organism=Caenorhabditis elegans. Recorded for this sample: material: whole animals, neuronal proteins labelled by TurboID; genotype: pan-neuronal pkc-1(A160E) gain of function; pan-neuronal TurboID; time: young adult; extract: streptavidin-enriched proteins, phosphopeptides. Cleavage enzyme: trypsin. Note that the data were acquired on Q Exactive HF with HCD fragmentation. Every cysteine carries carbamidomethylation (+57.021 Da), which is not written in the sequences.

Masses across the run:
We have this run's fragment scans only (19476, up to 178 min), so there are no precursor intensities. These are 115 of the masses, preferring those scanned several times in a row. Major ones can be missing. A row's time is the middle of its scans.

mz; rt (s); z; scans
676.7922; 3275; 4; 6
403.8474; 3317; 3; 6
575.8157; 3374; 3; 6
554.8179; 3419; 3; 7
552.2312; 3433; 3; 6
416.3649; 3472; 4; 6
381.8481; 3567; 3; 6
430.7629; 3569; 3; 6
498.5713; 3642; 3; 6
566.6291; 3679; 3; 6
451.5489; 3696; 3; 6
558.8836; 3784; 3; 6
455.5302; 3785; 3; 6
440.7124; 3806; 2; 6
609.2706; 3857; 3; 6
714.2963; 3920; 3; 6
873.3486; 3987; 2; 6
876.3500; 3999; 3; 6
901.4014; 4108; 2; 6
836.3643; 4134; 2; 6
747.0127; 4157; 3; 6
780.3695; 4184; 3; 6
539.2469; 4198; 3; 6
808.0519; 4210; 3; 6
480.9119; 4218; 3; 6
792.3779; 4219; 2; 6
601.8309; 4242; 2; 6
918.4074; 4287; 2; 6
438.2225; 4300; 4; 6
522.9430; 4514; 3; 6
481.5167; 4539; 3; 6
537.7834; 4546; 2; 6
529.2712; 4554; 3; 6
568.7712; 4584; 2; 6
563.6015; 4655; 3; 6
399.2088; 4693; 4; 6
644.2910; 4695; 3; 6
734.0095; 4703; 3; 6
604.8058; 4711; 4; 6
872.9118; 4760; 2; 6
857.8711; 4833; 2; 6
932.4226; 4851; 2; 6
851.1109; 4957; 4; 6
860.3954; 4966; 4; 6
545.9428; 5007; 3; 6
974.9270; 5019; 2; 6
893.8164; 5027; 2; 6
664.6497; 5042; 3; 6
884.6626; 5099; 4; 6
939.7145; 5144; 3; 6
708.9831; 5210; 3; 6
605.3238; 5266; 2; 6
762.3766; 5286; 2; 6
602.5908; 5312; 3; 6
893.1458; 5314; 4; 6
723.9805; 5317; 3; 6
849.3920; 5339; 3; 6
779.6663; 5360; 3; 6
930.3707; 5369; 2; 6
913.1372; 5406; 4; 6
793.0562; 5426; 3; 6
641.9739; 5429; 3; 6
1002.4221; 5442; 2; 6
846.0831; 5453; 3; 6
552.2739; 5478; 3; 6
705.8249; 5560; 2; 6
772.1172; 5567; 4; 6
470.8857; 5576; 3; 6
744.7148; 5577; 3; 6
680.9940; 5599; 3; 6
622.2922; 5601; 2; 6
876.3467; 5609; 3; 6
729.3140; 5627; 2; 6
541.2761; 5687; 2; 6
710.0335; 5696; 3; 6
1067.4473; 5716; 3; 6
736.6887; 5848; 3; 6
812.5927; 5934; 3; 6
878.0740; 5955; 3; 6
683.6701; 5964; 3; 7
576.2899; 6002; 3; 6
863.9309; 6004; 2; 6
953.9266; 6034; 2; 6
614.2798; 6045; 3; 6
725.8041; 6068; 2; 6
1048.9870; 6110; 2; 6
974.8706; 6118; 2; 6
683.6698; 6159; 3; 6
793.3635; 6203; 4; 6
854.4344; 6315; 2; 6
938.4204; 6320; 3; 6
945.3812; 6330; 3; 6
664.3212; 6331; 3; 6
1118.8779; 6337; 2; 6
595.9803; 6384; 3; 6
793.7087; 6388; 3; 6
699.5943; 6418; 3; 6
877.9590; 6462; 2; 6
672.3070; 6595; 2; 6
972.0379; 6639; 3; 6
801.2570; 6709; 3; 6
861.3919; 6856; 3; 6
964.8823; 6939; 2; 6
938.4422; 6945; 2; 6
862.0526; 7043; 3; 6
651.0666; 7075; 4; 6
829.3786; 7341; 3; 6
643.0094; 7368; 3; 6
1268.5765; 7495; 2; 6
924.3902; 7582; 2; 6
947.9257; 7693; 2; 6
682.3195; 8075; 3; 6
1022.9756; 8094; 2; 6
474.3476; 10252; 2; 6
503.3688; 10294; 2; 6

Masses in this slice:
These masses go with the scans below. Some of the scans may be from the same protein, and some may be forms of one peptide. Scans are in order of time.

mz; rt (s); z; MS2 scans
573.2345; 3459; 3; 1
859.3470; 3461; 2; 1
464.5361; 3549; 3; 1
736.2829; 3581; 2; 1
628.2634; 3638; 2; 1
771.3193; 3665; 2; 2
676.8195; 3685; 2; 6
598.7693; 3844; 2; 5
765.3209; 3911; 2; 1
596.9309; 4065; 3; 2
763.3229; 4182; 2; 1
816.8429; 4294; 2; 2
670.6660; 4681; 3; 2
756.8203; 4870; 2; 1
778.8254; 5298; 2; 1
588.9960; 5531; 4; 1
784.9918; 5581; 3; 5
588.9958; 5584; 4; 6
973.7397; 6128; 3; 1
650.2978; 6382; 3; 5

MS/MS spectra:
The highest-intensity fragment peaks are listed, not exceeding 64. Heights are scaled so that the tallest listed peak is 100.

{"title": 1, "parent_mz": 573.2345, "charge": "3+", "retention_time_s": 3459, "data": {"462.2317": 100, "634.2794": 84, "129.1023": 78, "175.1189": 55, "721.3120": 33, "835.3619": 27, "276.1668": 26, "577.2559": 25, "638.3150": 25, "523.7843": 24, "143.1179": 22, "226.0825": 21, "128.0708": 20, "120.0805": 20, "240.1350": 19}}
Suggested sequence: EKS[+79.9663]DTIENSGDGETR (0.55) or EKSDT[+79.9663]IENSGDGETR (0.45)
Explained peaks under the best match:
175.1189: y(1)+
240.1350: b(2)-H2O+
276.1668: y(2)+
462.2317: y(4)+
577.2559: y(5)+
634.2794: y(6)+
721.3120: y(7)+
835.3619: y(8)+

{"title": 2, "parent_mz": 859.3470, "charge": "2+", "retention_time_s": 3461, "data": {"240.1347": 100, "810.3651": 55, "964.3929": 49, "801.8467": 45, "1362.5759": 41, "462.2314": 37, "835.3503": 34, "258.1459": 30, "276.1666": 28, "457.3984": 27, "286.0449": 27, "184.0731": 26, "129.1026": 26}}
Suggested sequence: EKS[+79.9663]DTIENSGDGETR (0.60) or EKSDT[+79.9663]IENSGDGETR (0.25)
Explained peaks under the best match:
240.1347: b(2)-H2O+
258.1459: b(2)+
276.1666: y(2)+
462.2314: y(4)+
810.3651: precursor-H3PO4++
835.3503: y(8)+
964.3929: y(9)+
1362.5759: y(13)-H3PO4+

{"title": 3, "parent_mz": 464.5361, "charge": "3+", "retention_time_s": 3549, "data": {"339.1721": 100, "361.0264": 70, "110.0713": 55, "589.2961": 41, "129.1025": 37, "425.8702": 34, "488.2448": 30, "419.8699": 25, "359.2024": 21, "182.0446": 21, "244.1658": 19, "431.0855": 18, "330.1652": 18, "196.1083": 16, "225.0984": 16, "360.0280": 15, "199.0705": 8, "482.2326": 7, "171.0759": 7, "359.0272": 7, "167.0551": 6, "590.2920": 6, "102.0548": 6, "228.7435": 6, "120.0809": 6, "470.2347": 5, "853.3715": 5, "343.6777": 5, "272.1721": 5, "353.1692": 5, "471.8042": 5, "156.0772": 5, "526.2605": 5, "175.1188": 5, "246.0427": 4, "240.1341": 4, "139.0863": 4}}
Suggested sequence: HSSLGGS[+79.9663]PTESPR (0.95) or HSS[+79.9663]LGGSPTESPR (0.05)
Explained peaks under the best match:
102.0548: immonium E
110.0713: immonium H
175.1188: y(1)+
225.0984: b(2)+
272.1721: y(2)+
343.6777: y(6)++
353.1692: b(8)-H3PO4++
359.2024: y(3)+
470.2347: y(4)-H2O+
482.2326: b(5)+
488.2448: y(4)+
589.2961: y(5)+

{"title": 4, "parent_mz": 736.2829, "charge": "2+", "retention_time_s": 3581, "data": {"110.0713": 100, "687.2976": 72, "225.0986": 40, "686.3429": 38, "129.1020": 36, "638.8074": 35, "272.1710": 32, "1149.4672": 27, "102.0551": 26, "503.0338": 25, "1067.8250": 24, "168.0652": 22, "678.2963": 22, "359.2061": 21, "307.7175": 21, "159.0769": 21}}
Against scan 3, the neutral mass is about 79.96 Da heavier. The peaks in common include that scan's b(2)+, y(2)+ and y(3)+.
Suggested sequence: HSS[+79.9663]LGGS[+79.9663]PTESPR (0.85)
Explained peaks:
102.0551: immonium E
110.0713: immonium H
225.0986: b(2)+
272.1710: y(2)+
359.2061: y(3)+
686.3429: y(6)+
687.2976: precursor-H3PO4++

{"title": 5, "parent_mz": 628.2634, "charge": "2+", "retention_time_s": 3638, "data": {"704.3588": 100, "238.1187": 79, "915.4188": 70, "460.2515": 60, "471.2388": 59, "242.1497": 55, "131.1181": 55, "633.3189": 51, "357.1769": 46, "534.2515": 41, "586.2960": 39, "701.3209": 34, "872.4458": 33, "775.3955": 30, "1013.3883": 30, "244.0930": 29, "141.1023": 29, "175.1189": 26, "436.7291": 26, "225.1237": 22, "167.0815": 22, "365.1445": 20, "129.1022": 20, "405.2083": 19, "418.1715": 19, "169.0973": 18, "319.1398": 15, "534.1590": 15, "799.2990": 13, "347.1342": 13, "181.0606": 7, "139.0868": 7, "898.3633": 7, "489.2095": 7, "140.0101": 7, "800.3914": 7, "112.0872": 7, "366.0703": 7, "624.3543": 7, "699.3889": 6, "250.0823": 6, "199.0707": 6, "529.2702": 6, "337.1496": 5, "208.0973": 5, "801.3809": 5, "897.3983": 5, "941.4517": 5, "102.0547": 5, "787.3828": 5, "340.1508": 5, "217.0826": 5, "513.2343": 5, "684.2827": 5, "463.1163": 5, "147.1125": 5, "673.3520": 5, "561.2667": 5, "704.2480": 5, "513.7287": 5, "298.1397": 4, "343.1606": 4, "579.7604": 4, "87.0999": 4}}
Suggested sequence: ESS[+79.9663]PAAVETER (0.98)
Explained peaks:
102.0547: a(1)+
112.0872: immonium R-NH3
175.1189: y(1)+
199.0707: b(2)-H2O+
217.0826: b(2)+
242.1497: AAV internal
366.0703: b(3)-H2O+
405.2083: y(3)+
436.7291: y(8)++
463.1163: b(4)-H2O+
471.2388: y(9)-H3PO4++
534.1590: b(5)-H2O+
534.2515: y(4)+
633.3189: y(5)+
704.3588: y(6)+
775.3955: y(7)+
872.4458: y(8)+

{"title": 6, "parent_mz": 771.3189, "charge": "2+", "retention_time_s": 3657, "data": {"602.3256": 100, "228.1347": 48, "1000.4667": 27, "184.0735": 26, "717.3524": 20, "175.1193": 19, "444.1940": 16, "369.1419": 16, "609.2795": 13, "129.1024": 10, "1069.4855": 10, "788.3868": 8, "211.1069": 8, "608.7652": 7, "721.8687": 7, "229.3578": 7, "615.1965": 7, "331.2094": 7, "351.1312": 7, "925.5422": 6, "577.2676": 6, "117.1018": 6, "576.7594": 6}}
Suggested sequence: VQM[+15.9949]S[+79.9663]PDADPSSGVR (0.99)
Explained peaks:
175.1193: y(1)+
211.1069: b(2)-NH3+
228.1347: b(2)+
331.2094: y(3)+
444.1940: b(4)-H3PO4+
602.3256: y(6)+
608.7652: y(12)-H3PO4++
717.3524: y(7)+
788.3868: y(8)+
1000.4667: y(10)+
1069.4855: y(11)-H3PO4+

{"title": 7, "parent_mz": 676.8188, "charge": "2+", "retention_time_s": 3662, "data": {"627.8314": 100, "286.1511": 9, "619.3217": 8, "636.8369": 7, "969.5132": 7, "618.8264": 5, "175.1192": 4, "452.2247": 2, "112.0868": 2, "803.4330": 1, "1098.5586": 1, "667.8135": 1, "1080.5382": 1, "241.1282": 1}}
Suggested sequence: REPS[+79.9663]LTGQSAAR (0.85)
Explained peaks:
112.0868: immonium R-NH3
175.1192: y(1)+
286.1511: b(2)+
452.2247: b(4)-H3PO4+
627.8314: precursor-H3PO4++
667.8135: precursor-H2O++
803.4330: y(8)+
969.5132: y(10)-H3PO4+
1080.5382: b(11)-H3PO4+
1098.5586: y(11)-H3PO4+

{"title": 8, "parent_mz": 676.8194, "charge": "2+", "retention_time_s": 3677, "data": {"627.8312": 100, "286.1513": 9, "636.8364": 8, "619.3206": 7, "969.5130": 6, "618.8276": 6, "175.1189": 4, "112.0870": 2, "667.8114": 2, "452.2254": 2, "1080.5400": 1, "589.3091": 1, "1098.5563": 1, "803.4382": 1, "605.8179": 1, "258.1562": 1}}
Same precursor as scan 7 and at about the same time. Recurring here: scan 7's b(2)+, y(1)+ and y(8)+.
Suggested sequence: REPS[+79.9663]LTGQSAAR (0.90)
Explained peaks:
112.0870: immonium R-NH3
175.1189: y(1)+
258.1562: a(2)+
286.1513: b(2)+
452.2254: b(4)-H3PO4+
589.3091: y(6)+
627.8312: precursor-H3PO4++
667.8114: precursor-H2O++
803.4382: y(8)+
969.5130: y(10)-H3PO4+
1080.5400: b(11)-H3PO4+
1098.5563: y(11)-H3PO4+

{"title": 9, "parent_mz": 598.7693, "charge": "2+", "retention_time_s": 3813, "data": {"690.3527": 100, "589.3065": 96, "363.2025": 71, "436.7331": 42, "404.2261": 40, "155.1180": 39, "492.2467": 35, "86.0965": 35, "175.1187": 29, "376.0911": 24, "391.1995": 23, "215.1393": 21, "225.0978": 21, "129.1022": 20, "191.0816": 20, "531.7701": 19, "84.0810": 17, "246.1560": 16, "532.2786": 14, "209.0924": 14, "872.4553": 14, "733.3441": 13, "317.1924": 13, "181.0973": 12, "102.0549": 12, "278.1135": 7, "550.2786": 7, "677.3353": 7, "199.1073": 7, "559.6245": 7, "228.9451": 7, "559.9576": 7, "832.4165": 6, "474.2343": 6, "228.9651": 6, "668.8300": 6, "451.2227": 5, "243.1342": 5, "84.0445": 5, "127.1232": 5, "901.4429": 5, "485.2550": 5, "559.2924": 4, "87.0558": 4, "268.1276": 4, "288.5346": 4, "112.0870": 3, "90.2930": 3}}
Suggested sequence: EPS[+79.9663]LTGQSAAR (0.99)
Explained peaks:
84.0445: immonium E-H2O
86.0965: immonium L/I
102.0549: a(1)+
112.0870: immonium R-NH3
175.1187: y(1)+
199.1073: a(2)+
209.0924: b(2)-H2O+
215.1393: LT internal
246.1560: y(2)+
317.1924: y(3)+
376.0911: b(3)-H2O+
404.2261: y(4)+
436.7331: y(9)-H3PO4++
485.2550: y(10)-H3PO4++
532.2786: y(5)+
589.3065: y(6)+
690.3527: y(7)+
872.4553: y(9)-H3PO4+

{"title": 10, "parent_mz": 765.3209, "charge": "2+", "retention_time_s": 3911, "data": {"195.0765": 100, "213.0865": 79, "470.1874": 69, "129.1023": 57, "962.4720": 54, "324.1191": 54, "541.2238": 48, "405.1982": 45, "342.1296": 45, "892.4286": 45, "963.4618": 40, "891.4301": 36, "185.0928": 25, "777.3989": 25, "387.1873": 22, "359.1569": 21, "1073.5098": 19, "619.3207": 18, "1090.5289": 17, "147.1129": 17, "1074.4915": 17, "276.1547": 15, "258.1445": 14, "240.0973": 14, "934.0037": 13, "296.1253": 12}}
Suggested sequence: [+42.0106]-S[+79.9663]TEQANGTTIEEK (0.75) or [+42.0106]-ST[+79.9663]EQANGTTIEEK (0.20)
Explained peaks under the best match:
129.1023: y(1)-H2O+
147.1129: y(1)+
213.0865: b(2)-H3PO4+
258.1445: y(2)-H2O+
276.1547: y(2)+
342.1296: b(3)-H3PO4+
359.1569: TEQ internal
387.1873: y(3)-H2O+
405.1982: y(3)+
470.1874: b(4)-H3PO4+
541.2238: b(5)-H3PO4+
619.3207: y(5)+
777.3989: y(7)+
891.4301: y(8)+
962.4720: y(9)+
1073.5098: y(10)-NH3+
1090.5289: y(10)+

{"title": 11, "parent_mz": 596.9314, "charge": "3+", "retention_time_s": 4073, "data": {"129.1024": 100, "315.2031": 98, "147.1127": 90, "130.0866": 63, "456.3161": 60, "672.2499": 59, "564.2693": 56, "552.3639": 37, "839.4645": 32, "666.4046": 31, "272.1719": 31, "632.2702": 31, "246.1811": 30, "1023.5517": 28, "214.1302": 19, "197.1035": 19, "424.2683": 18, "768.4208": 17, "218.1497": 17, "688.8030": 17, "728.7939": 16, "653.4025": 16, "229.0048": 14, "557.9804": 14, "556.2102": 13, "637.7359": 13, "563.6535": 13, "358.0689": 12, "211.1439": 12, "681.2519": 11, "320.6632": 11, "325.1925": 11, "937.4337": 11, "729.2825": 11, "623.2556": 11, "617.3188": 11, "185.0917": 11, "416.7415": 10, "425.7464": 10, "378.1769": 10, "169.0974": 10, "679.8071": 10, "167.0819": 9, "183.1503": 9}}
Suggested sequence: RERS[+79.9663]EDEEYSLPAK (0.99)
Explained peaks:
129.1024: y(1)-H2O+
130.0866: y(1)-NH3+
147.1127: y(1)+
169.0974: PA internal
183.1503: LP-CO internal
211.1439: LP internal
218.1497: y(2)+
315.2031: y(3)+
320.6632: b(5)-H3PO4++
378.1769: b(6)-H3PO4++
556.2102: b(8)++
564.2693: precursor-H3PO4+++
632.2702: b(10)-H3PO4++
637.7359: b(9)++
672.2499: b(10)-H2O++
681.2519: b(10)++
688.8030: b(11)-H3PO4++
728.7939: b(11)-H2O++
729.2825: b(11)-NH3++

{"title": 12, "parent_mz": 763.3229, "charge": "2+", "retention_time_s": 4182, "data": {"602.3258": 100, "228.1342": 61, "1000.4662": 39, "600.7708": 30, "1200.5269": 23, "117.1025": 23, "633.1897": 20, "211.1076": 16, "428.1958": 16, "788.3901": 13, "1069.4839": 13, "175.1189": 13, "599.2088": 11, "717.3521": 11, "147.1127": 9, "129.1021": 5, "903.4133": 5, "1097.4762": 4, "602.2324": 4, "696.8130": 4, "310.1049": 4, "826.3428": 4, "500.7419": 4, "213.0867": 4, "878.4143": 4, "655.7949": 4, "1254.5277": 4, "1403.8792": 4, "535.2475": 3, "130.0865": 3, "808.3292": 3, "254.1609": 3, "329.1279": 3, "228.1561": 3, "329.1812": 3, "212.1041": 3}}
Compared with scan 6, the neutral mass is about 15.99 Da lighter. Recurring here: scan 6's b(2)+, y(1)+, y(6)+, y(7)+, y(8)+ and y(10)+.
Suggested sequence: VQMS[+79.9663]PDADPSSGVR (0.99)
Explained peaks:
175.1189: y(1)+
211.1076: b(2)-NH3+
213.0867: PD internal
228.1342: b(2)+
428.1958: b(4)-H3PO4+
500.7419: y(10)++
535.2475: y(11)-H3PO4++
600.7708: y(12)-H3PO4++
602.3258: y(6)+
717.3521: y(7)+
788.3901: y(8)+
826.3428: b(8)-H3PO4+
903.4133: y(9)+
1000.4662: y(10)+
1069.4839: y(11)-H3PO4+
1200.5269: y(12)-H3PO4+

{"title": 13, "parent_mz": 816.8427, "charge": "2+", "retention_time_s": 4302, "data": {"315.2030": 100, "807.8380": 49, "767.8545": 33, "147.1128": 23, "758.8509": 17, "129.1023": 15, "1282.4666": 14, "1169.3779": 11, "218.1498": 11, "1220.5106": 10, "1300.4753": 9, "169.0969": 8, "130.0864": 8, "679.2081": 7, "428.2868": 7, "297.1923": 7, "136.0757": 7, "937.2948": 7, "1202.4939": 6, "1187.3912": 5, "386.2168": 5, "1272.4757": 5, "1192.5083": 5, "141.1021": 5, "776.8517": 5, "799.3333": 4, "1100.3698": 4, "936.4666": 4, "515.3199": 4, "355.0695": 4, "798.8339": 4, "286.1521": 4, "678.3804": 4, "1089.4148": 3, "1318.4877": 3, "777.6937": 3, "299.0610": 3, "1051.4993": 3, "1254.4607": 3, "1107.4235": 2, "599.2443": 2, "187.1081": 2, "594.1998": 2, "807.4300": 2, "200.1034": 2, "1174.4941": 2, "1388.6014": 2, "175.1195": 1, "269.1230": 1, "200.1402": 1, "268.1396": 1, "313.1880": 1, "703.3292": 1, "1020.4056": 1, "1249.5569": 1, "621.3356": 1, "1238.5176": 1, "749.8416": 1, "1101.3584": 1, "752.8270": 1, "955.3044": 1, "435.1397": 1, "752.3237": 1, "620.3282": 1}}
Against scan 11, this peptide measures about 156.10 Da lighter. Recurring here: that scan's y(1)+, y(2)+ and y(3)+.
Suggested sequence: ERS[+79.9663]EDEEYSLPAK (0.99)
Explained peaks:
129.1023: y(1)-H2O+
130.0864: y(1)-NH3+
136.0757: immonium Y
141.1021: PA-CO internal
147.1128: y(1)+
169.0969: PA internal
200.1402: y(2)-H2O+
218.1498: y(2)+
268.1396: b(2)-H2O+
269.1230: b(2)-NH3+
286.1521: b(2)+
297.1923: y(3)-H2O+
315.2030: y(3)+
428.2868: y(4)+
435.1397: b(3)-H2O+
515.3199: y(5)+
594.1998: b(9)-H2O++
599.2443: b(5)-H3PO4+
678.3804: y(6)+
679.2081: b(5)-H2O+
703.3292: y(12)-H3PO4++
752.3237: y(12)++
752.8270: y(12)++ 13C
767.8545: precursor-H3PO4++
807.4300: y(7)+
807.8380: precursor-H2O++
936.4666: y(8)+
937.2948: b(7)-H2O+
955.3044: b(7)+
1051.4993: y(9)+
1100.3698: b(8)-H2O+
1107.4235: b(9)-H3PO4+
1187.3912: b(9)-H2O+
1220.5106: b(10)-H3PO4+
1249.5569: y(11)-H3PO4+
1300.4753: b(10)-H2O+
1318.4877: b(10)+
1388.6014: b(12)-H3PO4+

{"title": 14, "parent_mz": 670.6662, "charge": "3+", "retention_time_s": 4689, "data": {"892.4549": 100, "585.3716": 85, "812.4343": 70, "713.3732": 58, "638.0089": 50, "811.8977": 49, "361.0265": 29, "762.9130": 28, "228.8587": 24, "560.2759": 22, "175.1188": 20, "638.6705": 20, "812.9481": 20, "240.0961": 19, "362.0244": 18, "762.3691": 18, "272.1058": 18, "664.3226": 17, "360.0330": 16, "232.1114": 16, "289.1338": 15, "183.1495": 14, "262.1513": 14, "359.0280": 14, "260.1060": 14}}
Suggested sequence: KCVVANESDRVS[+79.9663]PILSR (0.80) or KCVVANES[+79.9663]DRVSPILSR (0.10)
Explained peaks under the best match:
175.1188: y(1)+
232.1114: CV-CO internal
260.1060: CV internal
262.1513: y(2)+
272.1058: b(2)-NH3+
289.1338: b(2)+
585.3716: y(5)+
638.0089: precursor-H3PO4+++
664.3226: b(12)-H3PO4++
713.3732: y(13)-H3PO4++
762.3691: y(13)++
762.9130: y(14)-H3PO4++
811.8977: y(14)++
892.4549: y(16)-H3PO4++

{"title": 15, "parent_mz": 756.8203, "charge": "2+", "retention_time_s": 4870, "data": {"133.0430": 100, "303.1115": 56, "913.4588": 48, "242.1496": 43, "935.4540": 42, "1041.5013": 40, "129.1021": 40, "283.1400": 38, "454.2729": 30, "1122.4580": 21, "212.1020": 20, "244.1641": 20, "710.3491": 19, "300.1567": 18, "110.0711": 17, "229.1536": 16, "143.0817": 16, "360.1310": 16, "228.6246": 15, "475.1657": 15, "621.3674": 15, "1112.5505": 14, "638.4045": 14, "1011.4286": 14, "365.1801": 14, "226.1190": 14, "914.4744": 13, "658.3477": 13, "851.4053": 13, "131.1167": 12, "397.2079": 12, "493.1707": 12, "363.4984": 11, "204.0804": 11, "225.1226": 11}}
Suggested sequence: AACAQCDALRS[+79.9663]PI (0.99)
Explained peaks:
133.0430: immonium C(cam)
143.0817: b(2)+
229.1536: y(2)+
300.1567: DAL internal
303.1115: b(3)+
360.1310: CAQ internal
454.2729: y(4)-H3PO4+
638.4045: y(6)-H3PO4+
851.4053: y(7)+
913.4588: y(8)-H3PO4+
1011.4286: y(8)+
1041.5013: y(9)-H3PO4+
1112.5505: y(10)-H3PO4+
1122.4580: y(9)-NH3+

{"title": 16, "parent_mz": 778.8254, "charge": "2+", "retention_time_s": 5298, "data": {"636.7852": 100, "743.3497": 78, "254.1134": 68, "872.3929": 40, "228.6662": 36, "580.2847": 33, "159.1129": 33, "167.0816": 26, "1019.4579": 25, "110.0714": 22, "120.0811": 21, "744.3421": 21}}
Suggested sequence: SVS[+79.9663]PSFEYYQNR (0.80) or SVSPS[+79.9663]FEYYQNR (0.05)
Explained peaks under the best match:
120.0811: immonium F
159.1129: a(2)+
580.2847: y(4)+
636.7852: y(10)-H3PO4++
743.3497: y(5)+
872.3929: y(6)+
1019.4579: y(7)+

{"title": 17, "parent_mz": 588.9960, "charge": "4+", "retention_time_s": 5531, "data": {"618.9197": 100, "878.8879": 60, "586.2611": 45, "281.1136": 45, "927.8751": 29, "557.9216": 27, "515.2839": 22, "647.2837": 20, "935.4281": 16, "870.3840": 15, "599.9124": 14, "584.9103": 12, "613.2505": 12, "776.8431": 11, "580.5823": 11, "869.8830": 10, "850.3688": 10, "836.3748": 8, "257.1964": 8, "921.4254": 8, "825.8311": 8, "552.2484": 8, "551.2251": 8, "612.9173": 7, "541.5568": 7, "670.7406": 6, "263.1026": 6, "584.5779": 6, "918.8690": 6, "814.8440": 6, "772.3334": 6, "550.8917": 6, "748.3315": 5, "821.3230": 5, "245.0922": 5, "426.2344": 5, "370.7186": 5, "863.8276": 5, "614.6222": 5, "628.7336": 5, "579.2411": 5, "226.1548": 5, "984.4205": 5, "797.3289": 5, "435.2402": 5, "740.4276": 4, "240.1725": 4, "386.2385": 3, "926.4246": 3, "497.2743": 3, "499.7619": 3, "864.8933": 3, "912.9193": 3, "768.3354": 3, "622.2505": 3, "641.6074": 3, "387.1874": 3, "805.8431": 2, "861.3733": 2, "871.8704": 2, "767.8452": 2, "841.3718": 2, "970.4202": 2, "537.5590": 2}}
Suggested sequence: [+42.0106]-LCQVCGAEGPEPHFGGIS[+79.9663]CR (0.90)
Explained peaks:
550.8917: y(15)+++
551.2251: y(15)+++ 13C
748.3315: y(14)-H3PO4++
776.8431: y(15)-H3PO4++
797.3289: y(14)++
825.8311: y(15)++
841.3718: b(15)++
861.3733: b(16)-NH3++
869.8830: b(16)++
870.3840: b(16)++ 13C
926.4246: b(17)++
970.4202: y(18)-H3PO4++

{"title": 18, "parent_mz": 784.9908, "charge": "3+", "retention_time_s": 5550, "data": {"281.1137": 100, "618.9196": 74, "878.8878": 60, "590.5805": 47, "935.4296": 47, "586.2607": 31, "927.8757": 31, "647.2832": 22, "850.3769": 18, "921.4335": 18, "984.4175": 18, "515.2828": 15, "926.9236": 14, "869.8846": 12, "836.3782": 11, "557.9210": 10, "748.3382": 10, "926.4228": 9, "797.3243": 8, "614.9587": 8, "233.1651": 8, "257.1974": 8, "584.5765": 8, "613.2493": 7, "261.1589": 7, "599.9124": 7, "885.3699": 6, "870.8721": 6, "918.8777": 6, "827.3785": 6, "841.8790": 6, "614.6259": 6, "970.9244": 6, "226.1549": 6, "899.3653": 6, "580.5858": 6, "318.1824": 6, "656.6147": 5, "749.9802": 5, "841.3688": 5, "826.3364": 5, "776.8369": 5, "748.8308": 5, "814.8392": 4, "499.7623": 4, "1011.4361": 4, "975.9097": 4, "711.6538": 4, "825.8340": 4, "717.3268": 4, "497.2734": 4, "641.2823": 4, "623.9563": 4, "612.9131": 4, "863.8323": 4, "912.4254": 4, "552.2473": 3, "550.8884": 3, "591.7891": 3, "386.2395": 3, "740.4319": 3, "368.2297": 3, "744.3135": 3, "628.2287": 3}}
The same neutral mass as scan 17, in a different charge state and at about the same time. Recurring here: scan 17's b(15)++, b(16)++, b(17)++, y(14)++ and y(15)++.
Suggested sequence: [+42.0106]-LCQVCGAEGPEPHFGGIS[+79.9663]CR (0.55) or AY[+79.9663]ADSGRTFDDEFSTRFCK (0.10)
Explained peaks under the best match:
748.3382: y(14)-H3PO4++
776.8369: y(15)-H3PO4++
797.3243: y(14)++
825.8340: y(15)++
826.3364: y(15)++ 13C
841.3688: b(15)++
869.8846: b(16)++
926.4228: b(17)++
926.9236: b(17)++ 13C

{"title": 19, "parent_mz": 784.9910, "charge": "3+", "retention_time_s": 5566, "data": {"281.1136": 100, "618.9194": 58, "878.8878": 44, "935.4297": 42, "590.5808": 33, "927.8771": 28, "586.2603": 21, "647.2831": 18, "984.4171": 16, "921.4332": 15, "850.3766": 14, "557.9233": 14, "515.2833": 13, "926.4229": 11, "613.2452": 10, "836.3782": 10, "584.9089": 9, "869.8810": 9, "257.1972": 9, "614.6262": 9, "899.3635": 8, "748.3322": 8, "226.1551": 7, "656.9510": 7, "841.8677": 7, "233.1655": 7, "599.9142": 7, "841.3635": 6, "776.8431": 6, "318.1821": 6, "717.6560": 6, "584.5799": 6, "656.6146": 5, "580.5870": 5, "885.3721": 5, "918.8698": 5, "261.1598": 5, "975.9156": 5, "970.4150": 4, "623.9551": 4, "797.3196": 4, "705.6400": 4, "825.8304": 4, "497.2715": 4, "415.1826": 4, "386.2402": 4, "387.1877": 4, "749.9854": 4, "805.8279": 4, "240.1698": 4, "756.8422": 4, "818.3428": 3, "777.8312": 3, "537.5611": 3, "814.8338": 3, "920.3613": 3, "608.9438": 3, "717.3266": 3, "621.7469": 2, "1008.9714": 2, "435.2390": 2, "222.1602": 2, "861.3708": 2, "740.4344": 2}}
The same neutral mass as scan 17, at another charge. Recurring here: scan 17's b(15)++, b(16)++, b(17)++, y(14)++ and y(15)++.
Suggested sequence: [+42.0106]-LCQVCGAEGPEPHFGGIS[+79.9663]CR (0.65) or AY[+79.9663]ADSGRTFDDEFSTRFCK (0.05)
Explained peaks under the best match:
748.3322: y(14)-H3PO4++
776.8431: y(15)-H3PO4++
797.3196: y(14)++
825.8304: y(15)++
841.3635: b(15)++
841.8677: b(15)++ 13C
861.3708: b(16)-NH3++
869.8810: b(16)++
926.4229: b(17)++
970.4150: y(18)-H3PO4++

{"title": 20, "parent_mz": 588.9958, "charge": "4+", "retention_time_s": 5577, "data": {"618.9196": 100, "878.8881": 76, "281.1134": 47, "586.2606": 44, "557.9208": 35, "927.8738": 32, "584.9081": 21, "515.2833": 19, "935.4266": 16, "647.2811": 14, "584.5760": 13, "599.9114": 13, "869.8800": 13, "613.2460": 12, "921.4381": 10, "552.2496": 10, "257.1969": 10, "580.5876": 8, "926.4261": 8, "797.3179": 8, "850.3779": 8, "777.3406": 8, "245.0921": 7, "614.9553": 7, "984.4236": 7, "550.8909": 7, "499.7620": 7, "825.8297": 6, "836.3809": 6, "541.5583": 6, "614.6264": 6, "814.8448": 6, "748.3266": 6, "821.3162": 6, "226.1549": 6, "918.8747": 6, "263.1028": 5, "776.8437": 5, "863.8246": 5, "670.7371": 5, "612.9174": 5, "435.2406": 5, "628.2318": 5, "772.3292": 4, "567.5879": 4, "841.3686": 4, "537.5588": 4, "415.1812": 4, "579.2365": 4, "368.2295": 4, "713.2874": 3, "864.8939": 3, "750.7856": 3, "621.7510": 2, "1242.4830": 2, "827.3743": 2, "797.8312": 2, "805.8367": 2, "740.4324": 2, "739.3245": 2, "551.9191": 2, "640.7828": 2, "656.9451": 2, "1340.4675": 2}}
Suggested sequence: [+42.0106]-LCQVCGAEGPEPHFGGIS[+79.9663]CR (0.40)
Explained peaks:
550.8909: y(15)+++
739.3245: b(13)++
776.8437: y(15)-H3PO4++
777.3406: y(15)-H3PO4++ 13C
825.8297: y(15)++
841.3686: b(15)++
869.8800: b(16)++
926.4261: b(17)++

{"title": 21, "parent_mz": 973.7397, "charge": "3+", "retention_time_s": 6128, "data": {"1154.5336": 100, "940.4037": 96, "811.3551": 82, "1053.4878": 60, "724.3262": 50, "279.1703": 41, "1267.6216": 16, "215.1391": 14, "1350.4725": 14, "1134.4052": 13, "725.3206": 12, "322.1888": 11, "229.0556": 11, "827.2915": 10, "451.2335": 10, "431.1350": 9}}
Suggested sequence: SCNS[+79.9663]PEHLESESSQLTLESGSEEFR (0.70) or S[+79.9663]CNSPEHLESESSQLTLESGSEEFR (0.15)
Explained peaks under the best match:
215.1391: LT internal
322.1888: y(2)+
431.1350: b(4)-H3PO4+
451.2335: y(3)+
724.3262: y(6)+
811.3551: y(7)+
940.4037: y(8)+
1053.4878: y(9)+
1134.4052: b(9)+
1154.5336: y(10)+
1267.6216: y(11)+
1350.4725: b(11)+

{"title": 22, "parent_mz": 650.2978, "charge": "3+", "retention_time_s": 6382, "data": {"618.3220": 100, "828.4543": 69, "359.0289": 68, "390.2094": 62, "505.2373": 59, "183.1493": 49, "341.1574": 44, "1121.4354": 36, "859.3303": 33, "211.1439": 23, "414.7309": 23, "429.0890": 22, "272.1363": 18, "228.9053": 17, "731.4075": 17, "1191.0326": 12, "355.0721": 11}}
Suggested sequence: RDS[+79.9663]PPPEFDPILDGTGR (0.99)
Explained peaks:
183.1493: PI-CO internal
211.1439: PI internal
272.1363: b(2)+
341.1574: b(3)-H3PO4+
390.2094: y(4)+
414.7309: y(8)++
505.2373: y(5)+
618.3220: y(6)+
731.4075: y(7)+
828.4543: y(8)+
859.3303: b(7)+
1121.4354: b(9)+

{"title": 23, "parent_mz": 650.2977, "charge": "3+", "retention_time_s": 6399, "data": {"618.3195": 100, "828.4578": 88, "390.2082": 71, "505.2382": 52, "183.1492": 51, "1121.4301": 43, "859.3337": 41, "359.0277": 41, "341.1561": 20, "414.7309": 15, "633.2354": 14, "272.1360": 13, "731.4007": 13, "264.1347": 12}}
Same precursor as scan 22 and at about the same time. Shared peaks include scan 22's b(7)+, b(9)+, y(4)+, y(5)+, y(6)+, y(7)+, y(8)+ and y(8)++.
Suggested sequence: RDS[+79.9663]PPPEFDPILDGTGR (0.99)
Explained peaks:
272.1360: b(2)+
341.1561: b(3)-H3PO4+
390.2082: y(4)+
414.7309: y(8)++
505.2382: y(5)+
618.3195: y(6)+
633.2354: b(5)+
731.4007: y(7)+
828.4578: y(8)+
859.3337: b(7)+
1121.4301: b(9)+

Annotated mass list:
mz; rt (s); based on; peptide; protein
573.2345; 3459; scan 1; EKS[+79.9663]DTIENSGDGETR (site uncertain); cey-4
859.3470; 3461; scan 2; EKS[+79.9663]DTIENSGDGETR (site uncertain); cey-4
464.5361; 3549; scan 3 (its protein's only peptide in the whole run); HSSLGGS[+79.9663]PTESPR (site uncertain); sad-1 (rests on one peptide)
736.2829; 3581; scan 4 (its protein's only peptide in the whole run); HSS[+79.9663]LGGS[+79.9663]PTESPR; sad-1 (rests on one peptide)
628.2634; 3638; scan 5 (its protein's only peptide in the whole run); ESS[+79.9663]PAAVETER; lido-15 (rests on one peptide)
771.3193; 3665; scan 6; VQM[+15.9949]S[+79.9663]PDADPSSGVR; fubl-1
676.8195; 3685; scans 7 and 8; REPS[+79.9663]LTGQSAAR; mca-3
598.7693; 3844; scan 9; EPS[+79.9663]LTGQSAAR; mca-3
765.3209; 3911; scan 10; [+42.0106]-S[+79.9663]TEQANGTTIEEK (site uncertain); cey-4
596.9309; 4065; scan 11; RERS[+79.9663]EDEEYSLPAK; fubl-1
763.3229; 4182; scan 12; VQMS[+79.9663]PDADPSSGVR; fubl-1
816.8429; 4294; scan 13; ERS[+79.9663]EDEEYSLPAK; fubl-1
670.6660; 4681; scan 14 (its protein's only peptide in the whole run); KCVVANESDRVS[+79.9663]PILSR (site uncertain); Protein-tyrosine phosphatase (O01556) (rests on one peptide)
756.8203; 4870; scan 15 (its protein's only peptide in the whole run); AACAQCDALRS[+79.9663]PI; bec-1 (rests on one peptide)
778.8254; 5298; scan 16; SVS[+79.9663]PSFEYYQNR (site uncertain); bpl-1
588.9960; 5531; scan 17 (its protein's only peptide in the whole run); [+42.0106]-LCQVCGAEGPEPHFGGIS[+79.9663]CR; nhr-162 (rests on one peptide)
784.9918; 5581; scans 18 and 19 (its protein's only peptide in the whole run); [+42.0106]-LCQVCGAEGPEPHFGGIS[+79.9663]CR (uncertain); nhr-162, if the peptide is right (rests on one peptide)
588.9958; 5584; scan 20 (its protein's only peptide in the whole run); [+42.0106]-LCQVCGAEGPEPHFGGIS[+79.9663]CR (only a guess); nhr-162, if the peptide is right (rests on one peptide)
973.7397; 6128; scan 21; SCNS[+79.9663]PEHLESESSQLTLESGSEEFR (site uncertain); bpl-1
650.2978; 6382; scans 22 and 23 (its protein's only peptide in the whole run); RDS[+79.9663]PPPEFDPILDGTGR; nra-1 (rests on one peptide)

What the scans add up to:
- Scans 1, 2 and 10: 2 peptides of CSD domain-containing protein (cey-4, G5EDV3). These scans cover residues 2-14 and 214-228 of its 294 residues.
- Scans 6, 11, 12 and 13: 3 peptides of K Homology domain-containing protein (fubl-1, Q17935). These scans cover residues 17-30 and 81-94 of its 589 residues.
- Scans 7, 8 and 9: 2 peptides of Calcium-transporting ATPase (mca-3, Q95XP6). These scans cover residues 1117-1128 of its 1160 residues.
- Scans 16 and 21: 2 peptides of BPL/LPL catalytic domain-containing protein (bpl-1, Q9BI98). These scans cover residues 285-309 and 607-618 of its 1215 residues.